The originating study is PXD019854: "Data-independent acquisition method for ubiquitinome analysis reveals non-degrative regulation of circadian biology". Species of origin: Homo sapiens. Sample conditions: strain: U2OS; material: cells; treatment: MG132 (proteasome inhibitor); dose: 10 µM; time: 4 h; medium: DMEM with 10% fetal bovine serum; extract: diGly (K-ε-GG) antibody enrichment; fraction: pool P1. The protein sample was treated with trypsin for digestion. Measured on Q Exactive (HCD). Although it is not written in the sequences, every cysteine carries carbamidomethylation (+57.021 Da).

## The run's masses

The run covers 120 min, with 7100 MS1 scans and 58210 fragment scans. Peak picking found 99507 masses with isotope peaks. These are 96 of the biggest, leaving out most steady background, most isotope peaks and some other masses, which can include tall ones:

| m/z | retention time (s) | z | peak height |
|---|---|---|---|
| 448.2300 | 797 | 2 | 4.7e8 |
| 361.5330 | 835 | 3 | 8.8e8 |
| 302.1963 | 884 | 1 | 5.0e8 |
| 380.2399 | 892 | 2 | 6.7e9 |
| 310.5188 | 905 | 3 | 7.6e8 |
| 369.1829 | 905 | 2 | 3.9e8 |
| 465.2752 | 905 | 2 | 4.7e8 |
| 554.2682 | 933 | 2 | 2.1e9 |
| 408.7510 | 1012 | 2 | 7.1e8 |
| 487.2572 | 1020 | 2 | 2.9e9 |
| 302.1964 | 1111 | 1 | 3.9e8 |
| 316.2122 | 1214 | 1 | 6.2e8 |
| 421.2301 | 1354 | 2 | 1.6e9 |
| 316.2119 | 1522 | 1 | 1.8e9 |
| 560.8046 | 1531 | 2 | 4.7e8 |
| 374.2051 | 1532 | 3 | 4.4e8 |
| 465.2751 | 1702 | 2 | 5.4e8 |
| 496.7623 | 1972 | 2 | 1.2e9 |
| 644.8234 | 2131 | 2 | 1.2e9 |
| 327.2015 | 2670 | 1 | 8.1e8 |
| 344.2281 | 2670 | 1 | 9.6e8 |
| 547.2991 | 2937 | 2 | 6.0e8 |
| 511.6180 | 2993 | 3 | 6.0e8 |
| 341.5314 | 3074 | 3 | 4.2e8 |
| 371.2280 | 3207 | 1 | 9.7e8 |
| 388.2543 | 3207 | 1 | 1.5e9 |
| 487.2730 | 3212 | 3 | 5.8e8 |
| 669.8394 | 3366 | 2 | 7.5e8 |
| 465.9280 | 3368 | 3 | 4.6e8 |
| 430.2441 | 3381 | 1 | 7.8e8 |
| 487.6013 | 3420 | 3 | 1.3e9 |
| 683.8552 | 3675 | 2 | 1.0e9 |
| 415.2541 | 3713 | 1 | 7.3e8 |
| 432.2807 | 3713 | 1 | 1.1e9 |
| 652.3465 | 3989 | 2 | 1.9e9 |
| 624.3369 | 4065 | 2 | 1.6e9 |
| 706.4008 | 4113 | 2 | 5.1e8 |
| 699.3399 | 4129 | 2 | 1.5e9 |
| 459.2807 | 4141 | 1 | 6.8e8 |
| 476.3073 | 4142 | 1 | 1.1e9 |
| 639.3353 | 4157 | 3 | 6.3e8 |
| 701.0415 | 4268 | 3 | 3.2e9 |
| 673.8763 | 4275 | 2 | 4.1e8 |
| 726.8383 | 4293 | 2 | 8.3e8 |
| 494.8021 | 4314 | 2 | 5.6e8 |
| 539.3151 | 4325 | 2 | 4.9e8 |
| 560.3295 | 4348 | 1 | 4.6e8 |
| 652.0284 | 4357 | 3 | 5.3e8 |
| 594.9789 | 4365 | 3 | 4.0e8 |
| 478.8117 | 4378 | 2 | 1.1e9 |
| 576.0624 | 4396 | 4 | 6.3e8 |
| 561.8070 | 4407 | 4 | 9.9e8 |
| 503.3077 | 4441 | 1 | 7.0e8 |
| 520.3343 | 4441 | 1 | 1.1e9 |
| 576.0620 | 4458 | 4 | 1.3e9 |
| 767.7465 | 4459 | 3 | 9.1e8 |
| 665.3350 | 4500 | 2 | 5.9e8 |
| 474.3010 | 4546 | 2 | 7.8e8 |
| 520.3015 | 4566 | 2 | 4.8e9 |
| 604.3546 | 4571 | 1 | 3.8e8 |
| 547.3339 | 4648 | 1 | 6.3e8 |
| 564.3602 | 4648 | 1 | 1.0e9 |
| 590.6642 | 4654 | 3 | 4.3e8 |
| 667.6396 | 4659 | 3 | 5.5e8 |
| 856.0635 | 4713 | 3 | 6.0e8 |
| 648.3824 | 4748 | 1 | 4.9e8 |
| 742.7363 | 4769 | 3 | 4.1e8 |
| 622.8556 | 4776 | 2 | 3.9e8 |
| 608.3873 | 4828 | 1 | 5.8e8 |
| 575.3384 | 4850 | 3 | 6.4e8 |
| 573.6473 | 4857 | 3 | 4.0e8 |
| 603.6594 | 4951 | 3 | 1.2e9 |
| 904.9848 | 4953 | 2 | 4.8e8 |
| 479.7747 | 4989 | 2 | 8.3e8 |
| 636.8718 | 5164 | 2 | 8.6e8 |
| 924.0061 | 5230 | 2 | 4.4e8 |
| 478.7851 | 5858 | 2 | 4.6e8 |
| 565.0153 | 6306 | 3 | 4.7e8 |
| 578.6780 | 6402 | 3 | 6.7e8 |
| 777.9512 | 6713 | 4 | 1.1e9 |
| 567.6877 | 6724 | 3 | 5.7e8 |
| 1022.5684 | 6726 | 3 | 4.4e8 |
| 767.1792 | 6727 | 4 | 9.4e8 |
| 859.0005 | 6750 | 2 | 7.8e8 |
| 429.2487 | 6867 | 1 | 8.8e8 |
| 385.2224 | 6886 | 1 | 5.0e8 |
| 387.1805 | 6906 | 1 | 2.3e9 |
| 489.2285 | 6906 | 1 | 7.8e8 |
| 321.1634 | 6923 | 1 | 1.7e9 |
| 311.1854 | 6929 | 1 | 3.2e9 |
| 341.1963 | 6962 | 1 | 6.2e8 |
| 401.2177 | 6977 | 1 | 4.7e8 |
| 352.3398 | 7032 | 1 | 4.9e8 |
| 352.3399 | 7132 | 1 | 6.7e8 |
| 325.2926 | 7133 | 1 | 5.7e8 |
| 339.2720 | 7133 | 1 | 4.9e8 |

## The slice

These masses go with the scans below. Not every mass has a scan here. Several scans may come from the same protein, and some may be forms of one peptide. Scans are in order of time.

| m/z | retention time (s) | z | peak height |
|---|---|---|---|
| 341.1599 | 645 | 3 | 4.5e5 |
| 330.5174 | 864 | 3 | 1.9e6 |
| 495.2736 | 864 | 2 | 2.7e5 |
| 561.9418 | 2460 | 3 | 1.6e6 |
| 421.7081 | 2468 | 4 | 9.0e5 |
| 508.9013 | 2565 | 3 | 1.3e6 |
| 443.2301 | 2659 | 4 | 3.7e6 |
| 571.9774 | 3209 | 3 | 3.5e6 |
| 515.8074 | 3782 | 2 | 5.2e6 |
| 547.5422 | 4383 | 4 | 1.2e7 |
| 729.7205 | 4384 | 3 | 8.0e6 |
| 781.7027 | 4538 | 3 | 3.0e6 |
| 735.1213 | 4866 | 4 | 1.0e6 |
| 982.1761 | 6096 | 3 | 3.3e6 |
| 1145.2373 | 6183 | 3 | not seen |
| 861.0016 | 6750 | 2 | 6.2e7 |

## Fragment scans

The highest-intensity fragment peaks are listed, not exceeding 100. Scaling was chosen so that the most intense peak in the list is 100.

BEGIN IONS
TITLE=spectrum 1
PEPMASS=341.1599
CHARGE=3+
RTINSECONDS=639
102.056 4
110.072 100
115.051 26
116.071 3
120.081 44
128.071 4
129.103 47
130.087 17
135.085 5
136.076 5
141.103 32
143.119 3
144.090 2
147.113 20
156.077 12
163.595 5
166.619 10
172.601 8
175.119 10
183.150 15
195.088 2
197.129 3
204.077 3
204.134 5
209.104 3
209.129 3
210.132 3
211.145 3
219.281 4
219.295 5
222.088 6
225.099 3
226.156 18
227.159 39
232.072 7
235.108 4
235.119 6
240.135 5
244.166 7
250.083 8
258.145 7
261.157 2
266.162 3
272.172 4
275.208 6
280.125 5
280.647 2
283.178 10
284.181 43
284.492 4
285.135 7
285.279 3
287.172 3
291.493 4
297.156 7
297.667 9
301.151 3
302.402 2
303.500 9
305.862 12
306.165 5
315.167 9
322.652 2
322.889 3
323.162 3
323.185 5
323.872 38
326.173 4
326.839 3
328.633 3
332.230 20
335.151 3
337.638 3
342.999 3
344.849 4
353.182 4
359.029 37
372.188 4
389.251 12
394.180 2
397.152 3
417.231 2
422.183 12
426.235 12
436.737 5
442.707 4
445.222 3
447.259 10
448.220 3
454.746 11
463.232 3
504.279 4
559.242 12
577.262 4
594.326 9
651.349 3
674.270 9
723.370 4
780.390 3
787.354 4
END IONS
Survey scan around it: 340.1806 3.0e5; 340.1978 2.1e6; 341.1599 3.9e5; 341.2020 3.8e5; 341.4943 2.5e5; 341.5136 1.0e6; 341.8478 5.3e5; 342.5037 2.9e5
Peptide call: HPLDHSCR 0.99
Protein: AN1-type zinc finger protein 2A (ZFAND2A, Q8N6M9)
Peak assignments: 110.07 (immonium H), 175.12 (y1), 235.12 (b2), 280.13 (y4^2+), 328.63 (y5-H2O^2+), 335.15 (y2), 337.64 (y5^2+), 394.18 (y6^2+), 422.18 (y3), 442.71 (y7^2+), 445.22 (b4-H2O), 463.23 (b4), 559.24 (y4), 674.27 (y5), 787.35 (y6)

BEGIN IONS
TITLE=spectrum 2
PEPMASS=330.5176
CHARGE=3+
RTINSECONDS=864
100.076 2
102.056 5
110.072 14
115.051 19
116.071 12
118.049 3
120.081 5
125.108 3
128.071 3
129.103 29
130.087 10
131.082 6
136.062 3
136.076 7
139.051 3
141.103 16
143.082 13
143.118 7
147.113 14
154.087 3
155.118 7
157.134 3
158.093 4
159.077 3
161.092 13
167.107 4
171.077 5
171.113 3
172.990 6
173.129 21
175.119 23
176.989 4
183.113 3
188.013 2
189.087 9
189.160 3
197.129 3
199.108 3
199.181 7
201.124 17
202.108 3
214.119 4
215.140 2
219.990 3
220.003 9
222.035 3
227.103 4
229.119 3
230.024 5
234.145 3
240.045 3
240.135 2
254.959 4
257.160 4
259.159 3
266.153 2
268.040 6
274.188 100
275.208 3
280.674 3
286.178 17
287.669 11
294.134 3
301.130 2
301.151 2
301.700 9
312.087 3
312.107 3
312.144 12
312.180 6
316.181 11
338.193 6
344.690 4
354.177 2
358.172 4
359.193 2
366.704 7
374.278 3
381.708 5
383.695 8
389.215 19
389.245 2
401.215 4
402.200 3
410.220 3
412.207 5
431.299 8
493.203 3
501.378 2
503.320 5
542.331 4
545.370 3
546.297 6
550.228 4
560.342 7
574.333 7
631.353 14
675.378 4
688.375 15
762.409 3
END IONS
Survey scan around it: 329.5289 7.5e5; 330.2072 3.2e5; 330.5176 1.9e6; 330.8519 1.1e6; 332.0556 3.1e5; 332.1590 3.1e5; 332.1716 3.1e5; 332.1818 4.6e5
Peptide call: LSTGK(+114.04)DVR 0.99
Protein: Ubiquitin domain-containing protein 1 (UBTD1, Q9HAC8)
Peak assignments: 158.09 (y1-NH3), 173.13 (a2), 175.12 (y1), 183.11 (b2-H2O), 201.12 (b2), 257.16 (y2-NH3), 274.19 (y2), 316.18 (y4^2+), 344.69 (y5^2+), 359.19 (b4), 389.22 (y3), 401.22 (internal TGK(+114.04)), 631.35 (y4), 688.38 (y5)

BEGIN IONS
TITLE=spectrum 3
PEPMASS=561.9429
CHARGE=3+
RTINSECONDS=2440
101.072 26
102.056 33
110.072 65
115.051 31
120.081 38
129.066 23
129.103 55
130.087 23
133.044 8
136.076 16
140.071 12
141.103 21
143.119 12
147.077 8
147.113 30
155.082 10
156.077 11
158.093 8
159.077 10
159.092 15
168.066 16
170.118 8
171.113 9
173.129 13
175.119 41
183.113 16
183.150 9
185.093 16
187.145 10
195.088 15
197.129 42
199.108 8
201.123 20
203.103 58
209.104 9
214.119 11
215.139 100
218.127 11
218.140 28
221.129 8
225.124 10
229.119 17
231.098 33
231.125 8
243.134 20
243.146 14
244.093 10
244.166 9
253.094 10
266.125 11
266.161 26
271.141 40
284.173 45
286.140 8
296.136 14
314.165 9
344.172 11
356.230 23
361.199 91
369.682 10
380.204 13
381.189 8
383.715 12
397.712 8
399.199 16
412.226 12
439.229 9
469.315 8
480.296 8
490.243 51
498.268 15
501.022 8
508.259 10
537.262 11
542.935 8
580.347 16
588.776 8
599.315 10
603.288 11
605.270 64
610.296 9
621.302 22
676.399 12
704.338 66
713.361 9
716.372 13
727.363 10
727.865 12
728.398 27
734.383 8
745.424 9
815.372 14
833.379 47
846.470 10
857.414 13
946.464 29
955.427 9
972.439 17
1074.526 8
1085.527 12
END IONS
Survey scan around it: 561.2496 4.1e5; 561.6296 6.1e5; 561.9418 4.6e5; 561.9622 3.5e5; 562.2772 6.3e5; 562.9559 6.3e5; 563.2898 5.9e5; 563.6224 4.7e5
Peptide call: TEK(+114.04)HQLEVDEWR 0.99
Protein: RUS family member 1 (RUSF1, Q96GQ5)
Peak assignments: 101.07 (immonium Q), 102.06 (immonium E), 110.07 (immonium H), 158.09 (y1-NH3), 159.09 (immonium W), 175.12 (y1), 203.10 (a2), 231.10 (b2), 344.17 (y2-NH3), 361.20 (y2), 369.68 (b5^2+), 490.24 (y3), 605.27 (y4), 610.30 (b4), 704.34 (y5), 727.36 (y10^2+), 727.87 (y10^2+ 13C), 815.37 (y6-H2O), 833.38 (y6), 946.46 (y7), 1074.53 (y8)

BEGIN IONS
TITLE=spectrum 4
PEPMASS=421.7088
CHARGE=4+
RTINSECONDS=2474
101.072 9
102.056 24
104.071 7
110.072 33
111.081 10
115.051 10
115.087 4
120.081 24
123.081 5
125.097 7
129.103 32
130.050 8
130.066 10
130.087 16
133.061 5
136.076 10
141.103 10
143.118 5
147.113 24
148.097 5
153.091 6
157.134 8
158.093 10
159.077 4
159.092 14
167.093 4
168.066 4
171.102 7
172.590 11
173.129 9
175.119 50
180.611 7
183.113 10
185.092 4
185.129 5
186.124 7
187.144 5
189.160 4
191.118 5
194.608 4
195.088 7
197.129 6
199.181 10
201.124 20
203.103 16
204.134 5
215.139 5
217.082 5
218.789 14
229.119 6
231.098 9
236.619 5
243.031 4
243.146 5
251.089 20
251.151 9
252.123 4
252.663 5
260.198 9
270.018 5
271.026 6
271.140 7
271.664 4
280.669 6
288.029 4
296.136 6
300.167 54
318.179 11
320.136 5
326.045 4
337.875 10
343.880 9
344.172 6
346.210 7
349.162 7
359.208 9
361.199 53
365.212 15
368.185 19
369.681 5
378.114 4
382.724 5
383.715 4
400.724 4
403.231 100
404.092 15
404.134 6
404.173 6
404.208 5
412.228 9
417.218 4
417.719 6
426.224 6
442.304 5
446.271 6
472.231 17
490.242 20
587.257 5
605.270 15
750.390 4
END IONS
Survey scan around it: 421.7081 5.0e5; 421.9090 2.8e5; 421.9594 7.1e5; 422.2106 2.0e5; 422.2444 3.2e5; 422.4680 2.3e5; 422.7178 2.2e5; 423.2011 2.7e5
The same neutral mass as scan 3, in a different charge state. The peaks in common include that scan's b2, b5^2+, y1, y2, y3 and y4.
Peptide call: TEK(+114.04)HQLEVDEWR 0.99
Protein: RUS family member 1 (RUSF1, Q96GQ5)
Peak assignments: 101.07 (immonium Q), 102.06 (immonium E), 110.07 (immonium H), 158.09 (y1-NH3), 159.09 (immonium W), 172.59 (y2-NH3^2+), 175.12 (y1), 203.10 (a2), 231.10 (b2), 236.62 (y3-H2O^2+), 344.17 (y2-NH3), 361.20 (y2), 369.68 (b5^2+), 417.22 (b6-H2O^2+), 426.22 (b6^2+), 472.23 (y3-H2O), 490.24 (y3), 587.26 (y4-H2O), 605.27 (y4)

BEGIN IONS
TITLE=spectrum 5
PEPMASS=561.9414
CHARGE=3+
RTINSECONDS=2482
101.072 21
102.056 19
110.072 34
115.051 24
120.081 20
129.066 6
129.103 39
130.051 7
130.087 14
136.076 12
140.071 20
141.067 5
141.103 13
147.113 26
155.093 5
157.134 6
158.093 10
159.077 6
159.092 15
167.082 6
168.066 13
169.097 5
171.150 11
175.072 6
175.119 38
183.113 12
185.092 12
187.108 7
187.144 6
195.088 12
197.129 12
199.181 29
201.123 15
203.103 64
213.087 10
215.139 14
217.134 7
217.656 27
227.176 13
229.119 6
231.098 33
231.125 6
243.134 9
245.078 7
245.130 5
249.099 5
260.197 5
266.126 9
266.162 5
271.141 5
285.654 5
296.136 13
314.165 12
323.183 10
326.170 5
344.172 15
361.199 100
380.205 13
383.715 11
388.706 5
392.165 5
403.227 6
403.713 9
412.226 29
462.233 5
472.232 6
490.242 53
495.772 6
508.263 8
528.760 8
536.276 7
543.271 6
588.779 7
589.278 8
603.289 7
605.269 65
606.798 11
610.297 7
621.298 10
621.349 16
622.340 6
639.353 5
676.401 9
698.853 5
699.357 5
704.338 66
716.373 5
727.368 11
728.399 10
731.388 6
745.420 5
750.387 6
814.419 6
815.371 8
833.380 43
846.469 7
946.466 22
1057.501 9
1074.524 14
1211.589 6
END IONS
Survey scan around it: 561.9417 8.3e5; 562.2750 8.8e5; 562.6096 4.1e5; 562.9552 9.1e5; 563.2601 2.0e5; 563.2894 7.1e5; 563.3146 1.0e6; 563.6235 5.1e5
Same neutral mass as scan 4, in a different charge state and at about the same time. Recurring here: scan 4's b2, y1, y2, y3 and y4.
Peptide call: TEK(+114.04)HQLEVDEWR 0.99
Protein: RUS family member 1 (RUSF1, Q96GQ5)
Peak assignments: 101.07 (immonium Q), 102.06 (immonium E), 110.07 (immonium H), 158.09 (y1-NH3), 159.09 (immonium W), 175.12 (y1), 201.12 (internal EV-CO), 203.10 (a2), 213.09 (b2-H2O), 215.14 (internal LE-CO), 229.12 (internal EV), 231.10 (b2), 243.13 (internal LE), 245.08 (internal DE), 266.13 (internal HQ), 344.17 (y2-NH3), 361.20 (y2), 380.21 (internal K(+114.04)H), 472.23 (y3-H2O), 490.24 (y3), 508.26 (internal K(+114.04)HQ), 528.76 (y8-H2O^2+), 589.28 (b9-NH3^2+), 605.27 (y4), 610.30 (b4), 621.35 (internal K(+114.04)HQL), 704.34 (y5), 727.37 (y10^2+), 815.37 (y6-H2O), 833.38 (y6), 946.47 (y7), 1057.50 (y8-NH3), 1074.52 (y8), 1211.59 (y9)

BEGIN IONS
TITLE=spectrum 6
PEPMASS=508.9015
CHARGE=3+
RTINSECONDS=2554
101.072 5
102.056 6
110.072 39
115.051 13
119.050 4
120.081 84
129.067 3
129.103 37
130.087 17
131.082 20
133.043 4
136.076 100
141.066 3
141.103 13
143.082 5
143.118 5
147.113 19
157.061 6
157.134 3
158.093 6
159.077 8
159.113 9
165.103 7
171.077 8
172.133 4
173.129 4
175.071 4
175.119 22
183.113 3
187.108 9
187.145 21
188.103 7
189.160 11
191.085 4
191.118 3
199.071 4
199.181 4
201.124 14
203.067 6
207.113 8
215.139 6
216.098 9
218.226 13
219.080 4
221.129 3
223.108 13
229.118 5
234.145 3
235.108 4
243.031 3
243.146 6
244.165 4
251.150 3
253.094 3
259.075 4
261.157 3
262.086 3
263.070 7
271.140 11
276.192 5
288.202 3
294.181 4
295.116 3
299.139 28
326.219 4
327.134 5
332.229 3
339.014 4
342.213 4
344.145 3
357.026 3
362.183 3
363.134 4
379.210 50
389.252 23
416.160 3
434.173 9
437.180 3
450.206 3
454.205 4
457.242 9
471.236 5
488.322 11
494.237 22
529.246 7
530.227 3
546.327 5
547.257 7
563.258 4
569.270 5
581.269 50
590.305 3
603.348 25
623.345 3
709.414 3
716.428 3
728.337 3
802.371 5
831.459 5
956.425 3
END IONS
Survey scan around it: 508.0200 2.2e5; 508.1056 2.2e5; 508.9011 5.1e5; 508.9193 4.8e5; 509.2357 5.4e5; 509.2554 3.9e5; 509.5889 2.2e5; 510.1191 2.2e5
Peptide call: YYK(+114.04)NNFSDGFR 0.99
Protein: Phosphatidylinositol-3-phosphatase SAC1 (SACM1L, Q9NTJ5)
Peak assignments: 120.08 (immonium F), 136.08 (immonium Y), 158.09 (y1-NH3), 175.12 (y1), 299.14 (a2), 327.13 (b2), 362.18 (y3-NH3), 379.21 (y3), 494.24 (y4), 563.26 (y5-H2O), 569.27 (b3), 581.27 (y5), 728.34 (y6), 956.43 (y8)

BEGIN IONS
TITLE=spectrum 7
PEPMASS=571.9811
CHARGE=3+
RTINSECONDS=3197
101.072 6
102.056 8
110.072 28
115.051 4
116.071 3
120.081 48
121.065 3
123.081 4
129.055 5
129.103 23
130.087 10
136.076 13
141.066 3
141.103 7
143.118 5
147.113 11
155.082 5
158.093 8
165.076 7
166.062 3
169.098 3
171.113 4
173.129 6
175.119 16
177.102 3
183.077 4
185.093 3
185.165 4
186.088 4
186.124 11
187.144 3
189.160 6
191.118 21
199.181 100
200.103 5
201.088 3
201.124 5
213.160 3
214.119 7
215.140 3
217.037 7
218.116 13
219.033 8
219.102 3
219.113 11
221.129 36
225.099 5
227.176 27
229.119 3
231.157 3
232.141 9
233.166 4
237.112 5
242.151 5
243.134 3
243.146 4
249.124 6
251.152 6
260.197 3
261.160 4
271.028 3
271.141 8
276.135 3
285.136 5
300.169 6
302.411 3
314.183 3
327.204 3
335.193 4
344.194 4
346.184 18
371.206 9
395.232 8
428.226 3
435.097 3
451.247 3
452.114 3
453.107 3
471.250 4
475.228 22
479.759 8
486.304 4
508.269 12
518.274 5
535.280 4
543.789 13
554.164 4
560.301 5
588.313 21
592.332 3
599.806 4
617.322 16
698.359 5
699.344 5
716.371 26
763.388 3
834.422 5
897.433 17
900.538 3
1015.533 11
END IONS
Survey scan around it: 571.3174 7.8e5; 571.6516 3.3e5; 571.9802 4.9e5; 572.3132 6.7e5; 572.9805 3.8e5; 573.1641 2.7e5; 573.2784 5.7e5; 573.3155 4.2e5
Peptide call: no reliable match

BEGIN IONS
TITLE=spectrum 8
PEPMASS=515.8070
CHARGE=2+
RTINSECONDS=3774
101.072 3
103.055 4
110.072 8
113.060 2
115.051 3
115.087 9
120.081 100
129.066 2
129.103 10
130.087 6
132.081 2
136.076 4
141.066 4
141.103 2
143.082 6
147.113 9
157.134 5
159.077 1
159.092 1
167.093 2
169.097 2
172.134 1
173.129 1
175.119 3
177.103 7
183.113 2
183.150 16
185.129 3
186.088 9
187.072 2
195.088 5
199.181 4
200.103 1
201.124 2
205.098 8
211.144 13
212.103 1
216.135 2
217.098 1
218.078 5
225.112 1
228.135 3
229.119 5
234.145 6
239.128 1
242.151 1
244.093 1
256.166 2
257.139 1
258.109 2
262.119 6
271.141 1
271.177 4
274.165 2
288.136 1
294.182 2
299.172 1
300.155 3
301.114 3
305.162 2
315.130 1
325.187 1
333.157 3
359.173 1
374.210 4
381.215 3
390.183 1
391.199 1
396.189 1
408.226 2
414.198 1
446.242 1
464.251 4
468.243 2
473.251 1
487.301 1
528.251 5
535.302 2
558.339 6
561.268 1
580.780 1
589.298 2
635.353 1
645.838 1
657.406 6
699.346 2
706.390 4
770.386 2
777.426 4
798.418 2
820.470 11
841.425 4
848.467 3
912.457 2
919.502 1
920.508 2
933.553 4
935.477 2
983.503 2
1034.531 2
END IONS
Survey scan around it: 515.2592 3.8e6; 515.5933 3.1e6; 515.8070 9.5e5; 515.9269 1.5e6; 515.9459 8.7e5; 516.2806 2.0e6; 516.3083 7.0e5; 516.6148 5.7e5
Peptide call: unassigned
Seems to contain ions of: AALLNQHYQVNFK, 3+, precursor 515.95. Ions: 143.08 (b2), 147.11 (y1), 256.17 (b3), 294.18 (y2), 408.23 (y3), 635.35 (y5), 798.42 (y6), 935.48 (y7)

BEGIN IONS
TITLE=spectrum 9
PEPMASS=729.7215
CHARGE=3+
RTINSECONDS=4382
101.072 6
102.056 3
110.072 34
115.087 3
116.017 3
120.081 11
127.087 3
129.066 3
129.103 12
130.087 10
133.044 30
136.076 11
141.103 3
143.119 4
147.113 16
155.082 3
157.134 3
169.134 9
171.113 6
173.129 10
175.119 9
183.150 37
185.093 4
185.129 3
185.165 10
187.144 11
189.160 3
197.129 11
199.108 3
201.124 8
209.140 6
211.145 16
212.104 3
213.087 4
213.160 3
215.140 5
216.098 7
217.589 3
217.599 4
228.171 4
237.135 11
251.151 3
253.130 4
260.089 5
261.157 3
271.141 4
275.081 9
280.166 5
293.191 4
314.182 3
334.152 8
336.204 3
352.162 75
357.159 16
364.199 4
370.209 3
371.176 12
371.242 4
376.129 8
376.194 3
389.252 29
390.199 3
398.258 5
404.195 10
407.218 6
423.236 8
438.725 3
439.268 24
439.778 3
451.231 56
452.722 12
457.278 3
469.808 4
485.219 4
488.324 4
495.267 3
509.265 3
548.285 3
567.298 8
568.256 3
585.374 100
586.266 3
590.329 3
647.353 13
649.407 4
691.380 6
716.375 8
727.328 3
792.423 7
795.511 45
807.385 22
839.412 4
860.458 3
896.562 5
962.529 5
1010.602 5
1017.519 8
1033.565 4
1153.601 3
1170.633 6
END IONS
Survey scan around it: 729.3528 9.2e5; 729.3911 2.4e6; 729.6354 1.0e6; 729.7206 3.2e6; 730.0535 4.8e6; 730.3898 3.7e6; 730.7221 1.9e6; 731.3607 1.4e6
Peptide call: DVHVPVCPLCNTPIPVK(+114.04)K 0.99
Protein: AN1-type zinc finger protein 2A (ZFAND2A, Q8N6M9)
Peak assignments: 110.07 (immonium H), 129.10 (y1-H2O), 130.09 (y1-NH3), 133.04 (immonium C(cam)), 147.11 (y1), 169.13 (internal VP-CO), 171.11 (internal TP-CO), 183.15 (internal PL-CO), 197.13 (internal VP), 199.11 (internal TP), 209.14 (internal VH-CO), 211.15 (internal PL), 216.10 (internal NT), 237.14 (internal VH), 275.08 (internal CN), 293.19 (y4^2+), 334.15 (b3-H2O), 336.20 (internal VHV), 352.16 (b3), 357.16 (internal PVC), 371.18 (internal CPL), 371.24 (y2-H2O), 376.13 (internal CNT), 389.25 (y2), 398.26 (y6^2+), 404.20 (b7^2+), 423.24 (a4), 439.27 (internal PVK(+114.04)), 439.78 (y7-H2O^2+), 451.23 (b4), 452.72 (b8^2+), 485.22 (internal PLCN), 488.32 (y3), 509.27 (b9^2+), 548.29 (b5), 567.30 (internal PVCPL), 585.37 (y4), 586.27 (internal PLCNT), 647.35 (b6), 649.41 (internal PIPVK(+114.04)), 691.38 (y17^3+), 727.33 (internal PVCPLC), 795.51 (y6), 807.39 (b7), 860.46 (y14-NH3^2+), 896.56 (y7), 1010.60 (y8), 1017.52 (b9), 1153.60 (y9-NH3), 1170.63 (y9)

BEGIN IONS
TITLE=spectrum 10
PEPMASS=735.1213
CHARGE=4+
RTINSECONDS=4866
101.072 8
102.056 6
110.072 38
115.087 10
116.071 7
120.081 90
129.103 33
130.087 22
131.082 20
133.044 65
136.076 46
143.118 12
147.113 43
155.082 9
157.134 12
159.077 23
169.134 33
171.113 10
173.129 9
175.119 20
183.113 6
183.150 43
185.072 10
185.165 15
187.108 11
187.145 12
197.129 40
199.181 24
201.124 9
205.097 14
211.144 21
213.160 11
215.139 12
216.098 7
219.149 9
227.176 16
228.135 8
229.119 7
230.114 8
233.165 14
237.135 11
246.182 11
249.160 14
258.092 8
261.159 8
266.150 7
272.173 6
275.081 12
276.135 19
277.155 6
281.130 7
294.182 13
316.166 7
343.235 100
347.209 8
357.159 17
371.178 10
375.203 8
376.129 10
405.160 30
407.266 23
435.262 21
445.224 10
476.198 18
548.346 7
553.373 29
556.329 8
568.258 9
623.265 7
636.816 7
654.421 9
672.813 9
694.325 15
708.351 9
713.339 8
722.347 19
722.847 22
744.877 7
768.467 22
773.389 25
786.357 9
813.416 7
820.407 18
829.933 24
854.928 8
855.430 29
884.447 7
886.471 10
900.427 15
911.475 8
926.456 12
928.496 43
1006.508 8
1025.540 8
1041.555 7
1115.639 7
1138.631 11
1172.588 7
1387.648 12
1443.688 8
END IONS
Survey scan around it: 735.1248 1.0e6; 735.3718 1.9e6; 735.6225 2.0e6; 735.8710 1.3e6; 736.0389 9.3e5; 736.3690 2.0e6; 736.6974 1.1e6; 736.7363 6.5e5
Peptide call: CPFAFQK(+114.04)DVHVPVCPLCNTPIPVK 0.99
Protein: AN1-type zinc finger protein 2A (ZFAND2A, Q8N6M9)
Peak assignments: 101.07 (immonium Q), 110.07 (immonium H), 120.08 (immonium F), 129.10 (y1-H2O), 130.09 (y1-NH3), 133.04 (a1), 147.11 (y1), 246.18 (y2), 258.09 (b2), 316.17 (internal PFA), 343.24 (y3), 357.16 (internal PVC), 371.18 (internal CPL), 376.13 (internal CNT), 405.16 (b3), 407.27 (internal PIPV), 476.20 (b4), 553.37 (y5), 623.27 (b5), 654.42 (y6), 672.81 (b10^2+), 713.34 (b11-H2O^2+), 722.35 (b11^2+), 722.85 (b11^2+ 13C), 768.47 (y7), 820.41 (b13^2+), 900.43 (b14^2+), 911.48 (y8-NH3), 928.50 (y8), 1138.63 (y10), 1443.69 (b11)

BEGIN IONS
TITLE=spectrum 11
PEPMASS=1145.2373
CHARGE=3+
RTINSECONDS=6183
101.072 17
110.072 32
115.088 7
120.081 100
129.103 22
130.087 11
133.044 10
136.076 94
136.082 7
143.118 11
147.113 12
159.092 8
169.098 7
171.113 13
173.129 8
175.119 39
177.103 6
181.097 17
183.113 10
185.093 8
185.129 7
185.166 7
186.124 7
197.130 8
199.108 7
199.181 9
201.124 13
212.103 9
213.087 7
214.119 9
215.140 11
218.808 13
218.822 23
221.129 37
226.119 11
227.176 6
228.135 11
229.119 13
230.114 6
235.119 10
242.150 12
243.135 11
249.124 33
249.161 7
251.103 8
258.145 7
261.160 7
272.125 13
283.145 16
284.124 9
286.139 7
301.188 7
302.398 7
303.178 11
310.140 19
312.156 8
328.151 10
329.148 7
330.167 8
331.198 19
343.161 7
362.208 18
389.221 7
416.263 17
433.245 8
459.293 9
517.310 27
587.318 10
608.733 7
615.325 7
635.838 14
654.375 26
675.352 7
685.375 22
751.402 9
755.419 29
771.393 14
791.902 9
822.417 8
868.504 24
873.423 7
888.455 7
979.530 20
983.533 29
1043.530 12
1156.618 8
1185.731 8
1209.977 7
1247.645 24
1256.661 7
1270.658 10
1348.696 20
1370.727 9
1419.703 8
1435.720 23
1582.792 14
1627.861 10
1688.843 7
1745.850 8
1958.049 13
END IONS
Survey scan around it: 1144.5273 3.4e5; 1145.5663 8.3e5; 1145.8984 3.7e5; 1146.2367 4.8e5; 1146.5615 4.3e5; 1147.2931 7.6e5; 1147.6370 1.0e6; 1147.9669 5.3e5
Peptide call: TFLAM(+15.99)LNHVLNVDGFYFSTTYDLTHTLQR 0.99
Protein: Phosphatidylinositol-3-phosphatase SAC1 (SACM1L, Q9NTJ5)
Peak assignments: 101.07 (immonium Q), 110.07 (immonium H), 120.08 (immonium F), 136.08 (immonium Y), 175.12 (y1), 185.13 (internal LA), 186.12 (internal NV-CO), 197.13 (internal LT-H2O), 201.12 (internal DL-CO), 214.12 (internal NV), 215.14 (internal LT), 221.13 (a2), 228.14 (internal LN), 229.12 (internal DL), 242.15 (internal LQ), 249.12 (b2), 261.16 (internal FL), 272.13 (internal VDG), 303.18 (y2), 312.16 (internal DLT-H2O), 329.15 (internal NVD), 330.17 (internal DLT), 362.21 (b3), 416.26 (y3), 433.25 (b4), 517.31 (y4), 615.33 (y10-H2O^2+), 635.84 (b11^2+), 654.38 (y5), 675.35 (b6-H2O), 685.38 (b12^2+), 755.42 (y6), 771.39 (b14^2+), 791.90 (y13^2+), 868.50 (y7), 873.42 (y14^2+), 983.53 (y8), 1043.53 (b9), 1156.62 (b10), 1247.65 (y10), 1270.66 (b11), 1348.70 (y11), 1435.72 (y12), 1582.79 (y13), 1688.84 (b15), 1745.85 (y14)

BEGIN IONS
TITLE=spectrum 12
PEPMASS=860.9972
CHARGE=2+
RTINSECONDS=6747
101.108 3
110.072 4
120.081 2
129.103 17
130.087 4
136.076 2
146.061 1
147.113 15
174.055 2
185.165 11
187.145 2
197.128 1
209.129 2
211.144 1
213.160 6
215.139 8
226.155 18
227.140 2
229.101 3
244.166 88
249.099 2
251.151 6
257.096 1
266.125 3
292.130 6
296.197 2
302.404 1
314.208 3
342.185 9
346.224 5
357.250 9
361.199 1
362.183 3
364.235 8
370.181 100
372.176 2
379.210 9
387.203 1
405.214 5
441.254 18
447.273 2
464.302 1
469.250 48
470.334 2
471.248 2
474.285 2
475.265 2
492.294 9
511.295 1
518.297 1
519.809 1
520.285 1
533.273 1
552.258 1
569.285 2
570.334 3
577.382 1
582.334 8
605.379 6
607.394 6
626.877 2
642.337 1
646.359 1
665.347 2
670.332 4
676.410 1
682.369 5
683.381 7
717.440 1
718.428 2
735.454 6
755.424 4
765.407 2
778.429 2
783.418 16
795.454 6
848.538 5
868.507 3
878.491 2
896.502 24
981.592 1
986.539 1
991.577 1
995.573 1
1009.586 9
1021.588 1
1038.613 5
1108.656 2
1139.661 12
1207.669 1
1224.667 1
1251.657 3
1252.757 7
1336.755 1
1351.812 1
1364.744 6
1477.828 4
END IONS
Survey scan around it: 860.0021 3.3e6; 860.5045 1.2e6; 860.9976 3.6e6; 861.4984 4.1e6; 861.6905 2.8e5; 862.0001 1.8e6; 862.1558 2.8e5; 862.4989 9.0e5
Peptide call: unassigned

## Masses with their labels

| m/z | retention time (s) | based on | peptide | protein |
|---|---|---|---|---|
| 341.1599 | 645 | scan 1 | HPLDHSCR | ZFAND2A |
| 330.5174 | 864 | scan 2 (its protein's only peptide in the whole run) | LSTGK(+114.04)DVR | UBTD1 (rests on one peptide) |
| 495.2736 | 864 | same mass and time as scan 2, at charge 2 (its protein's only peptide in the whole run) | LSTGK(+114.04)DVR | UBTD1 (rests on one peptide) |
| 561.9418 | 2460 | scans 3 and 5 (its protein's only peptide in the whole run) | TEK(+114.04)HQLEVDEWR | RUSF1 (rests on one peptide) |
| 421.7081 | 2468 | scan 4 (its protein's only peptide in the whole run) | TEK(+114.04)HQLEVDEWR | RUSF1 (rests on one peptide) |
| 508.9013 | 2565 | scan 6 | YYK(+114.04)NNFSDGFR | SACM1L |
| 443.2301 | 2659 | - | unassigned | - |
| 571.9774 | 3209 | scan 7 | unassigned | - |
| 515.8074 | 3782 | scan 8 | unassigned | - |
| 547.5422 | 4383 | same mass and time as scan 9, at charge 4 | DVHVPVCPLCNTPIPVK(+114.04)K | ZFAND2A |
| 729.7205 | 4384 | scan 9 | DVHVPVCPLCNTPIPVK(+114.04)K | ZFAND2A |
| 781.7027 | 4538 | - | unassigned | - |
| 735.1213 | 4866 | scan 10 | CPFAFQK(+114.04)DVHVPVCPLCNTPIPVK | ZFAND2A |
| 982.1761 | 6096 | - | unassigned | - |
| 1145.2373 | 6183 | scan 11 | TFLAM(+15.99)LNHVLNVDGFYFSTTYDLTHTLQR | SACM1L |
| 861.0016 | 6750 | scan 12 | unassigned | - |

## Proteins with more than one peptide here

- Scans 1, 9 and 10: 3 peptides of AN1-type zinc finger protein 2A (ZFAND2A, Q8N6M9). These scans cover residues 44-68 and 128-135 of its 145 residues.
- Scans 6 and 11: 2 peptides of Phosphatidylinositol-3-phosphatase SAC1 (SACM1L, Q9NTJ5). These scans cover residues 117-145 and 481-491 of its 587 residues.